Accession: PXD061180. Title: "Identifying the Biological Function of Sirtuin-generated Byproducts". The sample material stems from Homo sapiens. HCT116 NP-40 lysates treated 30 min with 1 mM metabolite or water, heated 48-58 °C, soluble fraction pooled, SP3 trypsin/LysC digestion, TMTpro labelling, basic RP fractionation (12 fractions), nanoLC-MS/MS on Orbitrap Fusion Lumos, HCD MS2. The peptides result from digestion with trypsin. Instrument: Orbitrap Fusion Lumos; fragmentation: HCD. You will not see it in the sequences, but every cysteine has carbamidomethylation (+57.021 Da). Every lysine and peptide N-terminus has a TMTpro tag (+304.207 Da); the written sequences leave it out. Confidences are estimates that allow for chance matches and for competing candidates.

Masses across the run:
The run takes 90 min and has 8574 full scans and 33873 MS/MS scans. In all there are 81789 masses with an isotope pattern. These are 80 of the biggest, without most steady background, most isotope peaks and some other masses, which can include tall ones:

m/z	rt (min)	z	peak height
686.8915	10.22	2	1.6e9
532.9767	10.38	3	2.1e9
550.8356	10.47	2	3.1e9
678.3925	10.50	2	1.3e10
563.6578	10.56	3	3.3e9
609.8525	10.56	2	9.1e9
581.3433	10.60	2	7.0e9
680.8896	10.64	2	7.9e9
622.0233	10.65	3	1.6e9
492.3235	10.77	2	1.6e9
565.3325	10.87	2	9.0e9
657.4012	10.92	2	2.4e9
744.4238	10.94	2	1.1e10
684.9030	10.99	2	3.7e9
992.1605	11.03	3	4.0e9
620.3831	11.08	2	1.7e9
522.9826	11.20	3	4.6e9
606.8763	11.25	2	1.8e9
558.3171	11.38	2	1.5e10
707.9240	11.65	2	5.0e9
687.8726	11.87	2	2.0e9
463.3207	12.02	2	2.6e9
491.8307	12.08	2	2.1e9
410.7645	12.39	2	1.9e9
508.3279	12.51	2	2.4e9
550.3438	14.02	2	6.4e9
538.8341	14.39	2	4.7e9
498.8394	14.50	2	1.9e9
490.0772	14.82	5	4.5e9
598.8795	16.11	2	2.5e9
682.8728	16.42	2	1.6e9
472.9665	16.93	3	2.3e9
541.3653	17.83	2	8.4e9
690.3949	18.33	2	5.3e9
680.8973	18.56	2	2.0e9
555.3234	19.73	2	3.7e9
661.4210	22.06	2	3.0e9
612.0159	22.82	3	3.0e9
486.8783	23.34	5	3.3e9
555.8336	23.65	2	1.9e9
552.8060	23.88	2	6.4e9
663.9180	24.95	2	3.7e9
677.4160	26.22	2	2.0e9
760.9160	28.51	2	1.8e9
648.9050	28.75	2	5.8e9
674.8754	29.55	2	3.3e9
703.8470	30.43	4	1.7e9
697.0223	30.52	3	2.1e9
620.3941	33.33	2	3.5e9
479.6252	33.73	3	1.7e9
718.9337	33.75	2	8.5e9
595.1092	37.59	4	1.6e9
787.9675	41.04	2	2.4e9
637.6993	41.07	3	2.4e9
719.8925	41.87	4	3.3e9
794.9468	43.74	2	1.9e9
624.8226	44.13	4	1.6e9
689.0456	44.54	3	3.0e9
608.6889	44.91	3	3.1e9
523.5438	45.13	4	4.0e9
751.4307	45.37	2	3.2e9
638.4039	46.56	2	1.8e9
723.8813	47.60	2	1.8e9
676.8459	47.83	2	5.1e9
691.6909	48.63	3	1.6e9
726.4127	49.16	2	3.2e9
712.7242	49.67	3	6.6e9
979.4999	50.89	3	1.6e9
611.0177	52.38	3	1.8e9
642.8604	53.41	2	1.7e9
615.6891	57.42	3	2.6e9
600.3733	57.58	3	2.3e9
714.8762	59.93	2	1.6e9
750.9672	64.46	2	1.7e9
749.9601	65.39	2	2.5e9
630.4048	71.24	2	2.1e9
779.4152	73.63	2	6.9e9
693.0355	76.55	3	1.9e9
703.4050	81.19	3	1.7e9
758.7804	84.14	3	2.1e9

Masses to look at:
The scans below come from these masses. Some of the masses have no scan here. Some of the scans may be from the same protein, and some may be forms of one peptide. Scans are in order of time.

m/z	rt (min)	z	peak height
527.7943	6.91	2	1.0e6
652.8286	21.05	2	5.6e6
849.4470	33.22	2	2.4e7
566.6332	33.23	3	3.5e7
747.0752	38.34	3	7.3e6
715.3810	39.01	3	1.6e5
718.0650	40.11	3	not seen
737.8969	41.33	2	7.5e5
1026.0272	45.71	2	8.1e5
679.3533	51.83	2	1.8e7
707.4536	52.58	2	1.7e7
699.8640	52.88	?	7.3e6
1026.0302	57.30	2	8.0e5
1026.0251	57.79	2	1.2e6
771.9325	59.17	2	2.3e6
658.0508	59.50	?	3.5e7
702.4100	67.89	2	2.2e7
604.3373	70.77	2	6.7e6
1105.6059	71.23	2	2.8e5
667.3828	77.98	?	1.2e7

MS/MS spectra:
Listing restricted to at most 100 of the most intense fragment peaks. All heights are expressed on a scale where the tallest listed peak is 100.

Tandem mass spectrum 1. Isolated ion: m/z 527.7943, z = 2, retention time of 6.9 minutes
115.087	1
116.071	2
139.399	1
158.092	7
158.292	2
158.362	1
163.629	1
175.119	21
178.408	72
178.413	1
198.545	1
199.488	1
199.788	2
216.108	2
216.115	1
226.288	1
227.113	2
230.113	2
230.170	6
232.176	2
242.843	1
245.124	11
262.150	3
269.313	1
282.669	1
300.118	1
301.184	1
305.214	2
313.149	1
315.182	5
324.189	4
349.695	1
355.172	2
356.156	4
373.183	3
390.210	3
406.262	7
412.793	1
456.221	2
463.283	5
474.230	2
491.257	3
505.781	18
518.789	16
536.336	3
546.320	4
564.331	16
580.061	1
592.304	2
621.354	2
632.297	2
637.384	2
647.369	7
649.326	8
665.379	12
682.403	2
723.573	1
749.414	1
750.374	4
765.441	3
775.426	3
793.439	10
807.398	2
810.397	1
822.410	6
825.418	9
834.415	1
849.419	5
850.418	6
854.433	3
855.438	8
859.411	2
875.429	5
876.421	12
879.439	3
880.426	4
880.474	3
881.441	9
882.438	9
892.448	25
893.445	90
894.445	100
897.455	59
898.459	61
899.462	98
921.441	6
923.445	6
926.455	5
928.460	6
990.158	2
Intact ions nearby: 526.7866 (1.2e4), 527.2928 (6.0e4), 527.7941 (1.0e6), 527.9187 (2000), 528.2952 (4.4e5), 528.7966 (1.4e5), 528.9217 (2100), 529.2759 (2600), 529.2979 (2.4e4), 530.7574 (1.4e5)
First choice: TGTTQSR [secure, 99%]
Labelled peaks:
158.092 y1-NH3
175.119 y1
245.124 y2-NH3
262.150 y2
305.214 whole tag
373.183 y3-NH3
390.210 y3
406.262 b1
463.283 b2
474.230 y4-NH3
491.257 y4
518.789 precursor-H2O++
536.336 a3
546.320 b3-H2O
564.331 b3
592.304 y5
632.297 y6-NH3
637.384 a4
647.369 b4-H2O
649.326 y6
665.379 b4
765.441 a5
775.426 b5-H2O
793.439 b5
880.474 b6

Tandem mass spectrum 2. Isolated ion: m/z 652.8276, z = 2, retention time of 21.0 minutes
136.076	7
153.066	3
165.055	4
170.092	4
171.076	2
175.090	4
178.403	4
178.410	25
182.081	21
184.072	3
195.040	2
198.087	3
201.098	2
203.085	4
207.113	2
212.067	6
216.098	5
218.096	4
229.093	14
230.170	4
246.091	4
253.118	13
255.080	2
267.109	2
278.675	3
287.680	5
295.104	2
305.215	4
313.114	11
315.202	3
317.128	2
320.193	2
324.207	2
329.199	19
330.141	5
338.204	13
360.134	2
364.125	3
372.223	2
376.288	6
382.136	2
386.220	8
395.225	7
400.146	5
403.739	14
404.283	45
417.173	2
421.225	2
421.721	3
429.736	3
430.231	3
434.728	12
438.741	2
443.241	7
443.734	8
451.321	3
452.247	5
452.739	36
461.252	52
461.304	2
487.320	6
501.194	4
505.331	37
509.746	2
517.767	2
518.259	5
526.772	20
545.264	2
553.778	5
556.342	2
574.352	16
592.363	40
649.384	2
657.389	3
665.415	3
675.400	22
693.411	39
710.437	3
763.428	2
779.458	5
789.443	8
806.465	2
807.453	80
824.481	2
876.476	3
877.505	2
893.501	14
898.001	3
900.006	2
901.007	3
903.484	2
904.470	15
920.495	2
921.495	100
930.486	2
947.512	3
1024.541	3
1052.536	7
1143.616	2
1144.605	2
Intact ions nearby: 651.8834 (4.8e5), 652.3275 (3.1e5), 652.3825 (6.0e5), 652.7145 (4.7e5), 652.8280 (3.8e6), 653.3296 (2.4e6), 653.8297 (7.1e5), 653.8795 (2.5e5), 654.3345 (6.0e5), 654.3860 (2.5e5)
First choice: VTSTNNMAY [secure, 99%]
Labelled peaks:
136.076 immonium Y
175.090 int(MA-CO)
182.081 y1
198.087 int(TN-H2O)
201.098 int(NN-CO)
203.085 int(MA)
216.098 int(TN)
218.096 int(NM-CO)
229.093 int(NN)
246.091 int(NM)
253.118 y2
305.215 whole tag
317.128 int(NMA)
330.141 int(TNN)
360.134 int(NNM)
376.288 a1
404.283 b1
417.173 int(STNN)
487.320 b2-H2O
505.331 b2
574.352 b3-H2O
592.363 b3
665.415 a4
675.400 b4-H2O
693.411 b4
779.458 a5
789.443 b5-H2O
807.453 b5
893.501 a6
903.484 b6-H2O
904.470 b6-NH3
921.495 b6
1024.541 a7
1052.536 b7

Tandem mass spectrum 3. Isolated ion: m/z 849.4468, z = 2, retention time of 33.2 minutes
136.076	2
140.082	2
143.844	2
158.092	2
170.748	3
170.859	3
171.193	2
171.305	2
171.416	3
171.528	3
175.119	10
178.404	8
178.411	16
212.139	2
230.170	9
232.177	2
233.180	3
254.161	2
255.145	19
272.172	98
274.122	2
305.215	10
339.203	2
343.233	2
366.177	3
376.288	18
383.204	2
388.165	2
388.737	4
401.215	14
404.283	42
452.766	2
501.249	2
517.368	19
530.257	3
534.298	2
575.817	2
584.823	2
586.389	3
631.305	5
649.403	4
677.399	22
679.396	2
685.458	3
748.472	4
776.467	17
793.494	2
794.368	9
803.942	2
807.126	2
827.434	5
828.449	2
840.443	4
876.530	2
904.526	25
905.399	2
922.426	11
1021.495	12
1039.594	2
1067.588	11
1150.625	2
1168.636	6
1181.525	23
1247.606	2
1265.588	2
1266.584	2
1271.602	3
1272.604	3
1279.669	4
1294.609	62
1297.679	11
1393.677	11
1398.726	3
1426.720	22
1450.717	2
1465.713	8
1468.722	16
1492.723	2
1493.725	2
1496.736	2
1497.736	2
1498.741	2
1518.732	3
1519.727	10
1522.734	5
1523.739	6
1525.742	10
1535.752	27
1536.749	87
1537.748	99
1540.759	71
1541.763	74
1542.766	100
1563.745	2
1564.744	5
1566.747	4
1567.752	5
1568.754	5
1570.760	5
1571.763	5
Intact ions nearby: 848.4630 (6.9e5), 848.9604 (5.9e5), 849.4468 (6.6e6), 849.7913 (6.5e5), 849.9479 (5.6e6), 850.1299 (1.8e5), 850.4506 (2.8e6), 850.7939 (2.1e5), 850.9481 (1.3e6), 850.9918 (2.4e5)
First choice: VLCVQYTEEPR [secure, 99%]
Labelled peaks:
136.076 immonium Y
158.092 y1-NH3
175.119 y1
254.161 y2-H2O
255.145 y2-NH3
272.172 y2
274.122 int(LC)
305.215 whole tag
376.288 a1
383.204 y3-H2O
388.165 int(CVQ)
401.215 y3
404.283 b1
501.249 int(LCVQ)
517.368 b2
530.257 y4
631.305 y5
649.403 a3
677.399 b3
748.472 a4
776.467 b4
794.368 y6
840.443 precursor-H2O++
876.530 a5
904.526 b5
905.399 y7-NH3
922.426 y7
1021.495 y8
1039.594 a6
1067.588 b6
1150.625 b7-H2O
1168.636 b7
1181.525 y9
1279.669 b8-H2O
1294.609 y10
1297.679 b8
1398.726 a9
1426.720 b9

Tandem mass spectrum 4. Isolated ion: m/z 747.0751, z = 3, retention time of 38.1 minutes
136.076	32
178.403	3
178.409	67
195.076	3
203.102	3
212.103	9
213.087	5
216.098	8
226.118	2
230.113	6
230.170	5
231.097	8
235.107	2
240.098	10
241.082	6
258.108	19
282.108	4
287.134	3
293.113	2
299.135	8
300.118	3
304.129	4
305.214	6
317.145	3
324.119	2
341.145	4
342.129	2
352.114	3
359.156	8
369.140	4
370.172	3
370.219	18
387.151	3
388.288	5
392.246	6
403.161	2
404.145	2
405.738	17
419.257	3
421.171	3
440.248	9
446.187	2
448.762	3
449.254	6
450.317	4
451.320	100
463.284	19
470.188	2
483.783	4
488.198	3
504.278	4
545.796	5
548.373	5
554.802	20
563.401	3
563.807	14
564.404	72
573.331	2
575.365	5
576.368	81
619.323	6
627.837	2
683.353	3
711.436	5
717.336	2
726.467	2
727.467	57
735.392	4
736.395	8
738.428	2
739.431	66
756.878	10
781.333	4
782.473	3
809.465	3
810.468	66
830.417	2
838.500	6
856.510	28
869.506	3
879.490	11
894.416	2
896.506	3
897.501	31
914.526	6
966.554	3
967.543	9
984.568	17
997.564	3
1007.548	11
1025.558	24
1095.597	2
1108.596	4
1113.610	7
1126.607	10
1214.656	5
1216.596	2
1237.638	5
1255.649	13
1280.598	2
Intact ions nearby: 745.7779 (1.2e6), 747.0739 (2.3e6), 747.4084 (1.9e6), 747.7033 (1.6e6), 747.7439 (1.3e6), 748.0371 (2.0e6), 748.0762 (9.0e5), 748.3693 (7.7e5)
First choice: SAIYASQTEQEYLK [secure, 99%]
Labelled peaks:
136.076 immonium Y
203.102 int(TE-CO)
212.103 int(QT-H2O)
213.087 int(TE-H2O)
216.098 int(SQ)
230.113 int(QT)
231.097 int(TE)
235.107 int(YA)
240.098 int(EQ-H2O)
258.108 int(EQ)
287.134 int(ASQ)
293.113 int(EY)
299.135 int(SQT-H2O)
305.214 whole tag
317.145 int(SQT)
341.145 int(QTE-H2O)
359.156 int(QTE)
369.140 int(EQE-H2O)
387.151 int(EQE)
392.246 b1
403.161 int(QEY-H2O)
421.171 int(QEY)
446.187 int(SQTE)
451.320 y1
463.284 b2
483.783 y5-H2O++
488.198 int(TEQE)
548.373 a3
564.404 y2
576.368 b3
711.436 a4
727.467 y3
739.431 b4
782.473 a5
810.468 b5
838.500 y4-H2O
856.510 y4
869.506 a6
879.490 b6-H2O
897.501 b6
966.554 y5-H2O
967.543 y5-NH3
984.568 y5
997.564 a7
1007.548 b7-H2O
1025.558 b7
1095.597 y6-H2O
1108.596 b8-H2O
1113.610 y6
1126.607 b8
1214.656 y7
1237.638 b9-H2O
1255.649 b9

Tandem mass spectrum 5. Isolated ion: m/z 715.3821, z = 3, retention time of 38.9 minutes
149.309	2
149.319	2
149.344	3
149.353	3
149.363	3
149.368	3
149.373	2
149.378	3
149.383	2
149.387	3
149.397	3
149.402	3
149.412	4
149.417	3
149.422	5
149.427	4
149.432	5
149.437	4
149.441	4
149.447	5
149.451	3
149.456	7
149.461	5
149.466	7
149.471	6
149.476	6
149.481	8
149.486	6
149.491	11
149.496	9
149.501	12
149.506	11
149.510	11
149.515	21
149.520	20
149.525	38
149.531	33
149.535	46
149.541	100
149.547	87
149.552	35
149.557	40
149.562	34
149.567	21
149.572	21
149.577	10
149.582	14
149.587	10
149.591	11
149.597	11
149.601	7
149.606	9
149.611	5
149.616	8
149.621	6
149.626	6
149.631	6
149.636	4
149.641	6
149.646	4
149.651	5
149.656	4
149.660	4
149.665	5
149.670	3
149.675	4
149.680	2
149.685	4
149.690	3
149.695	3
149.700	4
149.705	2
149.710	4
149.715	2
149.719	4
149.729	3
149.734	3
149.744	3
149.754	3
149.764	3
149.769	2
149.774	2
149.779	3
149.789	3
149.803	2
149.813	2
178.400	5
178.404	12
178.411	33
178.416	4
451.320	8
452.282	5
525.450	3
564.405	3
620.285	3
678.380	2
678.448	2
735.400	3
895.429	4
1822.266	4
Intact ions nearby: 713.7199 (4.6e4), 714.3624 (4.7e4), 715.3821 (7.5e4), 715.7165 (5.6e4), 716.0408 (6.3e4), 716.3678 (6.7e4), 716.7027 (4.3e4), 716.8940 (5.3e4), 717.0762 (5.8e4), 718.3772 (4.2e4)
First choice: FPEGCTNEVQNIK [probable, 90%]
Labelled peaks:
451.320 y1
452.282 b1
564.405 y2
678.380 b3
678.448 y3
735.400 b4
895.429 b5

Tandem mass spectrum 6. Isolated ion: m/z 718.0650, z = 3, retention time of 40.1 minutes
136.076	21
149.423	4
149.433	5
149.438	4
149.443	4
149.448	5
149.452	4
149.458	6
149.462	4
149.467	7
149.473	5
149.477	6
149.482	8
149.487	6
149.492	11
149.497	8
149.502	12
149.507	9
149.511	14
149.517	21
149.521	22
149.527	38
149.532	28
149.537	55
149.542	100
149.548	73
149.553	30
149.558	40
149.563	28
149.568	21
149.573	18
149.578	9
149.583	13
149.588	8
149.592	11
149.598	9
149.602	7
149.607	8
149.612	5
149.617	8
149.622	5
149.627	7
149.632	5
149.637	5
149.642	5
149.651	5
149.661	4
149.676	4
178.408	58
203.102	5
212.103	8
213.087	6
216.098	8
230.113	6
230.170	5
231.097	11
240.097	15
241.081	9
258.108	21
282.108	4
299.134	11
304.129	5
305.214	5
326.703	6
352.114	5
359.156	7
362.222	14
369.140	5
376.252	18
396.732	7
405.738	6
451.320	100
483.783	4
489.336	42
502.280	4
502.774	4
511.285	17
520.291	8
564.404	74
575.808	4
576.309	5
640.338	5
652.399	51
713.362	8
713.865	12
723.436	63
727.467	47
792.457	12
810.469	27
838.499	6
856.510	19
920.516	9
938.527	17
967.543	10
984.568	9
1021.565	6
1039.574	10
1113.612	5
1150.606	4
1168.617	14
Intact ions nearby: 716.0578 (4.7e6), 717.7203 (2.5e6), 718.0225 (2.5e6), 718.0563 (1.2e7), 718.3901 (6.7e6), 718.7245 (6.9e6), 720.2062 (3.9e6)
Relative to scan 4, this peptide measures about 87.03 Da lighter. Shared peaks include that scan's y1, y2, y3, y4, y5 and y6. Moved by the same mass: that scan's b2 to 376.252 (b1 here), b3 to 489.336 (b2 here), b4 to 652.399 (b3 here), b5 to 723.436 (b4 here), b6 to 810.469 (b5 here).
First choice: AIYASQTEQEYLK [secure, 99%]
Labelled peaks:
136.076 immonium Y
305.214 whole tag
359.156 int(QTE)
376.252 b1
451.320 y1
483.783 y5-H2O++
489.336 b2
564.404 y2
652.399 b3
723.436 b4
727.467 y3
792.457 b5-H2O
810.469 b5
838.499 y4-H2O
856.510 y4
920.516 b6-H2O
938.527 b6
967.543 y5-NH3
984.568 y5
1021.565 b7-H2O
1039.574 b7
1113.612 y6
1150.606 b8-H2O
1168.617 b8

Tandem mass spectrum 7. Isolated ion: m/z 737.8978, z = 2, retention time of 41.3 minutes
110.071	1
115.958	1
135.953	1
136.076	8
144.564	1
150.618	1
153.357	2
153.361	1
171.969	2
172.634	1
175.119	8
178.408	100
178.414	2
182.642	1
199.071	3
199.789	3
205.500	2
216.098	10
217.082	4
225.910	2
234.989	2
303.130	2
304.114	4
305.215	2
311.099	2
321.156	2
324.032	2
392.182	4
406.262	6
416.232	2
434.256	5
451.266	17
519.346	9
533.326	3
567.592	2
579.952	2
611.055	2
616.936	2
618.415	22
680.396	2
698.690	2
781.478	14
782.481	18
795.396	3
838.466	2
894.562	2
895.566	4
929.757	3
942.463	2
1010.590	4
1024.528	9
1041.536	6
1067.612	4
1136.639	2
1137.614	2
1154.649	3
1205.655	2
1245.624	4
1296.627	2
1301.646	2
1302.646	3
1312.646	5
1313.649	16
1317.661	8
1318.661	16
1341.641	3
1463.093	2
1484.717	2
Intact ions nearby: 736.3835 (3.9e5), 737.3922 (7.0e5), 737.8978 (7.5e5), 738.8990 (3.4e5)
First choice: EVFGTADLYR [secure, 99%]
Labelled peaks:
136.076 immonium Y
175.119 y1
305.215 whole tag
321.156 y2-NH3
406.262 a1
434.256 b1
451.266 y3
533.326 b2
680.396 b3
795.396 y7
838.466 b5
942.463 y8
1024.528 b7
1041.536 y9
1137.614 b8

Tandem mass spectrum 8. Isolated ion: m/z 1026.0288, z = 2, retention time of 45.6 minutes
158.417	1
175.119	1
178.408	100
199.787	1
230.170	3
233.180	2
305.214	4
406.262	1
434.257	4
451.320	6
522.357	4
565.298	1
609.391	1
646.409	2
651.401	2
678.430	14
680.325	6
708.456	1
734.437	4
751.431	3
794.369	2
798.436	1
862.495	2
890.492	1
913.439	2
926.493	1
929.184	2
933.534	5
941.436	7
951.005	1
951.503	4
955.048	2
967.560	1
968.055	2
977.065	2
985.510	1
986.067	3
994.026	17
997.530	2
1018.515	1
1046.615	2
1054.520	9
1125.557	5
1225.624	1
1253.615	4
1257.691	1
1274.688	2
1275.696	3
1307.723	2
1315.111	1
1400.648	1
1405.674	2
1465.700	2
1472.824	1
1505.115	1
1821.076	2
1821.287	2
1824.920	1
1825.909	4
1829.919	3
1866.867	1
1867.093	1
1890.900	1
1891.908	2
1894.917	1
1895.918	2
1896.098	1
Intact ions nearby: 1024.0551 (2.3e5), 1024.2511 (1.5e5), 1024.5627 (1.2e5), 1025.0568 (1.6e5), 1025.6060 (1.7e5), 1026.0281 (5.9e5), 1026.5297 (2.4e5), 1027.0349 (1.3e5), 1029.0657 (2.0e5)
First choice: EMDNFLAQM[+15.9949]EAK [secure, 99%]
Labelled peaks:
305.214 whole tag
406.262 a1
434.257 b1
451.320 y1
522.357 y2
565.298 b2
651.401 y3
680.325 b3
734.437 y4-CH4SO
794.369 b4
798.436 y4
862.495 y5-CH4SO
913.439 a5
926.493 y5
933.534 y6-CH4SO
941.436 b5
994.026 precursor-CH4SO++
997.530 y6
1046.615 y7-CH4SO
1054.520 b6
1125.557 b7
1225.624 a8
1253.615 b8
1257.691 y8
1307.723 y9-CH4SO
1400.648 b9
1465.700 b10-CH4SO

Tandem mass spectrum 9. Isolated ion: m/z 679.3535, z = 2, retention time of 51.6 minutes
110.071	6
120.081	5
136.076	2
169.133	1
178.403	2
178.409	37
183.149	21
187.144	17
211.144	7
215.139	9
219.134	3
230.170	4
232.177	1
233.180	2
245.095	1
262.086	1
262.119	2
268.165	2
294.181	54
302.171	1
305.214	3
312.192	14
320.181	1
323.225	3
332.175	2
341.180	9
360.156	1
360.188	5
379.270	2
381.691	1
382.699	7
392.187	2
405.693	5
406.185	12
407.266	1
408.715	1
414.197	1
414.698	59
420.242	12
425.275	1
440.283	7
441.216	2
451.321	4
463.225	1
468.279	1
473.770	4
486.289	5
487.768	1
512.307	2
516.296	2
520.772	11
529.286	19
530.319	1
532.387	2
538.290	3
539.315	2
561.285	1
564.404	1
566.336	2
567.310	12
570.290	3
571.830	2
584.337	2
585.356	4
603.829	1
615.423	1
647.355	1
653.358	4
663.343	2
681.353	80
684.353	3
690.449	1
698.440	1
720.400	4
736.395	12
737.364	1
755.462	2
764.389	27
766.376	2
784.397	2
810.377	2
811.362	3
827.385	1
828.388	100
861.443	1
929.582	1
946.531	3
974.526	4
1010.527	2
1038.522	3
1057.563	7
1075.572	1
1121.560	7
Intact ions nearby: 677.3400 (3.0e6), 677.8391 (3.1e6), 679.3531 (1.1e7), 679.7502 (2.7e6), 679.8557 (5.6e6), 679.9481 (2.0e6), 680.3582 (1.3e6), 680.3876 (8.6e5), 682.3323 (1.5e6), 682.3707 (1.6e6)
First choice: DFNM[+15.9949]PLTIS [secure, 99%]
Labelled peaks:
120.081 immonium F
219.134 y2
294.181 int(PLT-H2O)
302.171 y3-H2O
305.214 whole tag
312.192 int(PLT)
320.181 y3
420.242 b1
425.275 int(PLTI)
512.307 y5-H2O
530.319 y5
539.315 a2
567.310 b2
647.355 precursor-CH4SO++
653.358 a3
663.343 b3-H2O
681.353 b3
764.389 b4-CH4SO
810.377 b4-H2O
811.362 b4-NH3
828.388 b4
861.443 b5-CH4SO
974.526 b6-CH4SO
1010.527 a6
1038.522 b6
1075.572 b7-CH4SO
1121.560 b7-H2O

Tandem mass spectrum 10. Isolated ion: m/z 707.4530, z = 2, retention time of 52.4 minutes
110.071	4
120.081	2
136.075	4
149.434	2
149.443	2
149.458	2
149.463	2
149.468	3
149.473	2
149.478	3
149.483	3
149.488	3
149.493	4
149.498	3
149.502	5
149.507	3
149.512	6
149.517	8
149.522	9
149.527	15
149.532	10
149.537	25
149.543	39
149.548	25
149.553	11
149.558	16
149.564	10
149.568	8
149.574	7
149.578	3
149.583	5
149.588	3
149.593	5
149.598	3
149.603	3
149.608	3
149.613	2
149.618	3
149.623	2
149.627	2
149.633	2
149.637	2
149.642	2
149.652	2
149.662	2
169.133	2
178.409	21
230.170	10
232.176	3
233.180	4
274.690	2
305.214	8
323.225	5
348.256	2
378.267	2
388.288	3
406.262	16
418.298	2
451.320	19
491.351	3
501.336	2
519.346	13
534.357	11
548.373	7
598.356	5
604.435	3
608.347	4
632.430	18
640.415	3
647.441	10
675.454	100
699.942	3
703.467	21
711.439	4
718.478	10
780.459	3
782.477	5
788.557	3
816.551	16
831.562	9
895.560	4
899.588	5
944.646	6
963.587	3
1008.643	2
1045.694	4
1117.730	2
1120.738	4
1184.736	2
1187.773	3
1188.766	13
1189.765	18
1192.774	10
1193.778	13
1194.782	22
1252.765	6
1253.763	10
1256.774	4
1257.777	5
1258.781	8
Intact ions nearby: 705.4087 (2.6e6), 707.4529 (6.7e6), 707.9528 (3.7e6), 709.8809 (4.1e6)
First choice: TILALM[+15.9949]K [secure, 99%]
Labelled peaks:
305.214 whole tag
378.267 a1
406.262 b1
451.320 y1
491.351 a2
501.336 b2-H2O
519.346 b2
534.357 y2-CH4SO
598.356 y2
604.435 a3
632.430 b3
647.441 y3-CH4SO
675.454 precursor-CH4SO++
703.467 b4
711.439 y3
718.478 y4-CH4SO
782.477 y4
788.557 a5
816.551 b5
831.562 y5-CH4SO
895.560 y5
899.588 b6-CH4SO
944.646 y6-CH4SO
963.587 b6
1008.643 y6

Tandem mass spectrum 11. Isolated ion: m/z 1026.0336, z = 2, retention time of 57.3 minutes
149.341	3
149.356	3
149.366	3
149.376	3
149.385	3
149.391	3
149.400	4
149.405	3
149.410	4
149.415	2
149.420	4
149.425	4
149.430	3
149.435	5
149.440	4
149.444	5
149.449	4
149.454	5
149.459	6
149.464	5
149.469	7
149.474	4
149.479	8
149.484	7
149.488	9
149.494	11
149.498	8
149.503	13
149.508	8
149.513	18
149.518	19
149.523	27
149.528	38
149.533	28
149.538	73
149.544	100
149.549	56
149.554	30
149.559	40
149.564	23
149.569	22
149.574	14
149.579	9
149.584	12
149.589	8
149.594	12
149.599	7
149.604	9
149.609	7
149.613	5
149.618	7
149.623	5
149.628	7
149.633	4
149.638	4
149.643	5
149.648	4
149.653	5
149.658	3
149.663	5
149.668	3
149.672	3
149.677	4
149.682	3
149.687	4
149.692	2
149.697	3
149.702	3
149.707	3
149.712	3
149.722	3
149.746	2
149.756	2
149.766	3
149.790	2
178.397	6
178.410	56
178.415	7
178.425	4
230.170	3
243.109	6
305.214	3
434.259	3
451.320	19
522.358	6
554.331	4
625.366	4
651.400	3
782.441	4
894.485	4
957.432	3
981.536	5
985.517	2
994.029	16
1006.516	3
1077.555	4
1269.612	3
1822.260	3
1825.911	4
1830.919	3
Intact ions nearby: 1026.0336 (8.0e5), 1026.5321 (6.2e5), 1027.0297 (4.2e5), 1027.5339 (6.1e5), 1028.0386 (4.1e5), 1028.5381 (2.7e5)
First choice: EM[+15.9949]DNFLAQMEAK [uncertain, 40%]
Labelled peaks:
305.214 whole tag
434.259 b1
451.320 y1
522.358 y2
651.400 y3
782.441 y4
957.432 b5
981.536 y6
994.029 precursor-CH4SO++
1006.516 b6-CH4SO
1077.555 b7-CH4SO
1269.612 b8

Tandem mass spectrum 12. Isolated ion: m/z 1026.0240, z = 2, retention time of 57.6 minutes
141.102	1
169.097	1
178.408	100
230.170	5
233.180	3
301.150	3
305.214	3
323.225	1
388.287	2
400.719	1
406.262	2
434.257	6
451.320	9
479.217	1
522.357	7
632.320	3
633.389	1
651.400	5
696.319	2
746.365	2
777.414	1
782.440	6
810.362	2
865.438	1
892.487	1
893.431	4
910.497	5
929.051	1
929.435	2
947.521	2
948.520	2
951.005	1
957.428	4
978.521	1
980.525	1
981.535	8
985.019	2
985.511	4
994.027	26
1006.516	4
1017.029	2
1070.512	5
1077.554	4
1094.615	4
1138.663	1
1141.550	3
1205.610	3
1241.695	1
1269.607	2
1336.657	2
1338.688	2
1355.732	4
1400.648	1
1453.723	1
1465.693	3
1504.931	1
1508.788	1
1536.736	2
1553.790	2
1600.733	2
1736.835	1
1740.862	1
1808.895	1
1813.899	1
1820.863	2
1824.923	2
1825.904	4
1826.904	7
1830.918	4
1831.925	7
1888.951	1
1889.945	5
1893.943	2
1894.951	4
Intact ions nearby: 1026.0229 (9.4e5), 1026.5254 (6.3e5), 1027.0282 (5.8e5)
The same precursor as scan 8, but 12 min later. A modification may sit on another residue here, which would move the fragments between the two sites. Shared peaks include that scan's b1, b9, y1, y2 and y3.
First choice: EM[+15.9949]DNFLAQMEAK [secure, 99%]
Labelled peaks:
305.214 whole tag
406.262 a1
434.257 b1
451.320 y1
522.357 y2
632.320 b3-CH4SO
633.389 y3-H2O
651.400 y3
696.319 b3
746.365 b4-CH4SO
782.440 y4
810.362 b4
892.487 y5-H2O
893.431 b5-CH4SO
910.497 y5
929.435 a5
957.428 b5
981.535 y6
994.027 precursor-CH4SO++
1006.516 b6-CH4SO
1017.029 precursor-H2O++
1070.512 b6
1077.554 b7-CH4SO
1094.615 y7
1141.550 b7
1205.610 b8-CH4SO
1241.695 y8
1269.607 b8
1336.657 b9-CH4SO
1355.732 y9
1400.648 b9
1453.723 y10-NH3
1465.693 b10-CH4SO
1536.736 b11-CH4SO
1553.790 y11-CH4SO
1600.733 b11

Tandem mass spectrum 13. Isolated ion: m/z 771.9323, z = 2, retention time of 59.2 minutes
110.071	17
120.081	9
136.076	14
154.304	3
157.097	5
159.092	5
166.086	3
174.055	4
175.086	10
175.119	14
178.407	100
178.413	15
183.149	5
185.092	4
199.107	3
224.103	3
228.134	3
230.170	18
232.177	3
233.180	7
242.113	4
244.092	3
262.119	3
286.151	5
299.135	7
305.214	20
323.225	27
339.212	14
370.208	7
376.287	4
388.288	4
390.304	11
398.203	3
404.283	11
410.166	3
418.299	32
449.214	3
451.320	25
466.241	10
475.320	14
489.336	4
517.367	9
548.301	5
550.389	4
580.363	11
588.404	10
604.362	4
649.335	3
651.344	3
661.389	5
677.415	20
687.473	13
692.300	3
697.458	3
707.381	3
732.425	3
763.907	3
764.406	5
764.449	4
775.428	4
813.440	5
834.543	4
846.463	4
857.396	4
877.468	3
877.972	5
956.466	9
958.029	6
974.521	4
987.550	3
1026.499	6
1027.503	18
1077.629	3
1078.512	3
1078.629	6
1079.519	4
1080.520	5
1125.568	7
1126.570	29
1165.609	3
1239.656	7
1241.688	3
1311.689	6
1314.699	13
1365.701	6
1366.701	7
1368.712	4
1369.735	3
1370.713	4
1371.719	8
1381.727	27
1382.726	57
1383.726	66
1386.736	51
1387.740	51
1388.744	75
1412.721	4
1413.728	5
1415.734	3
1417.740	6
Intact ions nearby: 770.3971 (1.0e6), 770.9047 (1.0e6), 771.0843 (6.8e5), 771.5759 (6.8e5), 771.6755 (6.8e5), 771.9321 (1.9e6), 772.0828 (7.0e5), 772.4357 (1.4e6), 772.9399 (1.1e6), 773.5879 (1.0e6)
First choice: LVAVFNEYQR [probable, 85%]
Labelled peaks:
120.081 immonium F
136.076 immonium Y
175.119 y1
286.151 y2-NH3
305.214 whole tag
390.304 a1
418.299 b1
449.214 y3-NH3
466.241 y3
517.367 b2
588.404 b3
687.473 b4
692.300 y5-NH3
834.543 b5
1026.499 y8
1077.629 b7
1125.568 y9

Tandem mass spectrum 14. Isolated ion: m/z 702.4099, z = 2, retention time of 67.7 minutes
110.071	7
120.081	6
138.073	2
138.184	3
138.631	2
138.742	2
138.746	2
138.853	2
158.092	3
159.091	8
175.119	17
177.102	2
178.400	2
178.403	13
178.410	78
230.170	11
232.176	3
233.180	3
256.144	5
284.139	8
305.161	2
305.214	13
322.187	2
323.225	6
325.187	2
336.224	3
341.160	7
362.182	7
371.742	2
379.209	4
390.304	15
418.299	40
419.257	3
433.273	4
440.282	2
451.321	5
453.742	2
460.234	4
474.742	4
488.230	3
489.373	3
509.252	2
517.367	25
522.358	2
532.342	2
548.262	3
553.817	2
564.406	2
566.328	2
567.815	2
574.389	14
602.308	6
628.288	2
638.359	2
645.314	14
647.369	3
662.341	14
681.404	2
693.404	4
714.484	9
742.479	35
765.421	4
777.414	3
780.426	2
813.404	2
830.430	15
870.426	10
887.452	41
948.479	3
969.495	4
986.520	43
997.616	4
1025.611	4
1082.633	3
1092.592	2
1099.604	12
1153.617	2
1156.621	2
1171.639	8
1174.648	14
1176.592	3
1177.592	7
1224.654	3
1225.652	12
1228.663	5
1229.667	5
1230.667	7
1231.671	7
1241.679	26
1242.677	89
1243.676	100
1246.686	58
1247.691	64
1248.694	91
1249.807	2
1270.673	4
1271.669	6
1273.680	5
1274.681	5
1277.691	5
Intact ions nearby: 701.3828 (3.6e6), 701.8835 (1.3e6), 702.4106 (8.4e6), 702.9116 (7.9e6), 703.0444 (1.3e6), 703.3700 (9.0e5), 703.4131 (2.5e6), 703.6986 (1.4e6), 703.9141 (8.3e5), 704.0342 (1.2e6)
First choice: LVGPAPWGFR [secure, 99%]
Labelled peaks:
120.081 immonium F
158.092 y1-NH3
159.091 immonium W
175.119 y1
305.161 y2-NH3
305.214 whole tag
322.187 y2
325.187 int(VGPA)
341.160 int(PWG)
362.182 y3-NH3
379.209 y3
390.304 a1
418.299 b1
488.230 int(PWGF)
489.373 a2
509.252 int(PAPWG)
517.367 b2
548.262 y4-NH3
574.389 b3
645.314 y5-NH3
662.341 y5
693.404 precursor-H2O++
714.484 a5
742.479 b5
813.404 y7-NH3
830.430 y7
870.426 y8-NH3
887.452 y8
969.495 y9-NH3
986.520 y9
997.616 a7
1025.611 b7
1082.633 b8

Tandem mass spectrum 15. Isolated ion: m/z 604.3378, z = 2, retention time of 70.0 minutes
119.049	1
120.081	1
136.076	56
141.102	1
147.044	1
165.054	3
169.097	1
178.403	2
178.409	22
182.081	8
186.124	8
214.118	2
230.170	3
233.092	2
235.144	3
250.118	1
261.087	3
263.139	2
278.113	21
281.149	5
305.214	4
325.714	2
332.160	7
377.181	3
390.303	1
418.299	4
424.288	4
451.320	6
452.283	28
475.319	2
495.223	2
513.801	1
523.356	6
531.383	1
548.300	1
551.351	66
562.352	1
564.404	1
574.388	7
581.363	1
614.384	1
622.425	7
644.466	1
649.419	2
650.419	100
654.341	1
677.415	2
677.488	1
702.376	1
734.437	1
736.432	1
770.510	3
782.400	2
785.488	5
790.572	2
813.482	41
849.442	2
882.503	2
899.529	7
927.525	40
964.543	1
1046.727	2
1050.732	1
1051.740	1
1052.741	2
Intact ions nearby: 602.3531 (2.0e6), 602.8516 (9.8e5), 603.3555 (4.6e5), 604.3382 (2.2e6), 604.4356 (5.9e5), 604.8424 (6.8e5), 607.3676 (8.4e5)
First choice: FVVYNVY [secure, 99%]
Labelled peaks:
120.081 immonium F
136.076 immonium Y
182.081 y1
186.124 int(NV-CO)
214.118 int(NV)
250.118 int(YN-CO)
263.139 y2-H2O
278.113 int(YN)
281.149 y2
305.214 whole tag
377.181 y3-H2O
424.288 a1
452.283 b1
523.356 a2
551.351 b2
622.425 a3
650.419 b3
785.488 a4
813.482 b4
899.529 a5
927.525 b5

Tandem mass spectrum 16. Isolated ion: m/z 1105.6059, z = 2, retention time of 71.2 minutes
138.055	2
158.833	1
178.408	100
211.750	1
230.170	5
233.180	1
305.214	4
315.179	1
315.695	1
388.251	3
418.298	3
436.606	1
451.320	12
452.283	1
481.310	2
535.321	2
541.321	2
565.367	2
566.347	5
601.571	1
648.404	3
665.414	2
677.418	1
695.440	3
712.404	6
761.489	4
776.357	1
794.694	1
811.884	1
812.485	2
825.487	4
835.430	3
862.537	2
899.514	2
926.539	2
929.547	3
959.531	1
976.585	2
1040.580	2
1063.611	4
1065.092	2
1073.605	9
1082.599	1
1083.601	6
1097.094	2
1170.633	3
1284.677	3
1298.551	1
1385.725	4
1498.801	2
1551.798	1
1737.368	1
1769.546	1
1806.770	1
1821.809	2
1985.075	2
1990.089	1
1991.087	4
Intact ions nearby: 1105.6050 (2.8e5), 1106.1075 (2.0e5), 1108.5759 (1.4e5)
First choice: M[+15.9949]FLITNSPSSFVDK [secure, 99%]
Labelled peaks:
305.214 whole tag
451.320 y1
535.321 b2-CH4SO
566.347 y2
648.404 b3-CH4SO
665.414 y3
712.404 b3
761.489 b4-CH4SO
812.485 y4
825.487 b4
862.537 b5-CH4SO
899.514 y5
926.539 b5
976.585 b6-CH4SO
1040.580 b6
1063.611 b7-CH4SO
1073.605 precursor-CH4SO++
1083.601 y7
1097.094 precursor-NH3++
1170.633 y8
1284.677 y9
1385.725 y10
1498.801 y11

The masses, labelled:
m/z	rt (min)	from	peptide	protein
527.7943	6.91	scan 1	TGTTQSR	PDLIM5
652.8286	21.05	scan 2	VTSTNNMAY	PDLIM5
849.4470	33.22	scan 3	VLCVQYTEEPR	DNAJC9
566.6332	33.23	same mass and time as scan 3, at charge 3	VLCVQYTEEPR	DNAJC9
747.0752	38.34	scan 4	SAIYASQTEQEYLK	SAAL1
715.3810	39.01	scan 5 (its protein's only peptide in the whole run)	FPEGCTNEVQNIK	SMO (rests on one peptide)
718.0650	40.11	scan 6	AIYASQTEQEYLK	SAAL1
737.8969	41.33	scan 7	EVFGTADLYR	DNAJC9
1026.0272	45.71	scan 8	EMDNFLAQM[+15.9949]EAK	DNAJC9
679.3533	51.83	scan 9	DFNM[+15.9949]PLTIS	PDLIM5 (or a close relative)
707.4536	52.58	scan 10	TILALM[+15.9949]K	ANXA11
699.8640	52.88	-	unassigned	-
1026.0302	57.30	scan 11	EM[+15.9949]DNFLAQMEAK (only a guess)	DNAJC9, if the peptide is right
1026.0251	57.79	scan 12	EM[+15.9949]DNFLAQMEAK	DNAJC9
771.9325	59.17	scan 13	LVAVFNEYQR	ANXA11
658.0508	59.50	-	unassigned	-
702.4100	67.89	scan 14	LVGPAPWGFR	PDLIM5
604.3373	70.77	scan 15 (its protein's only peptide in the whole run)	FVVYNVY	SNX27 (rests on one peptide)
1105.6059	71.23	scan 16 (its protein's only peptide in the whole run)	M[+15.9949]FLITNSPSSFVDK	NT5DC3 (rests on one peptide)
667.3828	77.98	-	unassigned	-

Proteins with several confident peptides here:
- Scans 1, 2, 9 and 14: 4 peptides of PDZ and LIM domain protein 5 (PDLIM5, Q96HC4). These scans cover residues 8-17, 23-31, 117-125 and 275-281 of its 596 residues. 1 of the peptides could also come from a close relative.
- Scans 3, 7, 8 and 12: 3 peptides of DnaJ homolog subfamily C member 9 (DNAJC9, Q8WXX5). These scans cover residues 9-18, 148-158 and 230-241 of its 260 residues. Scan 11 may belong here too.
- Scans 4 and 6: 2 peptides of Protein SAAL1 (SAAL1, Q96ER3). These scans cover residues 331-344 of its 474 residues.
- Scans 10 and 13: 2 peptides of Annexin A11 (ANXA11, P50995). These scans cover residues 265-271 and 391-400 of its 505 residues.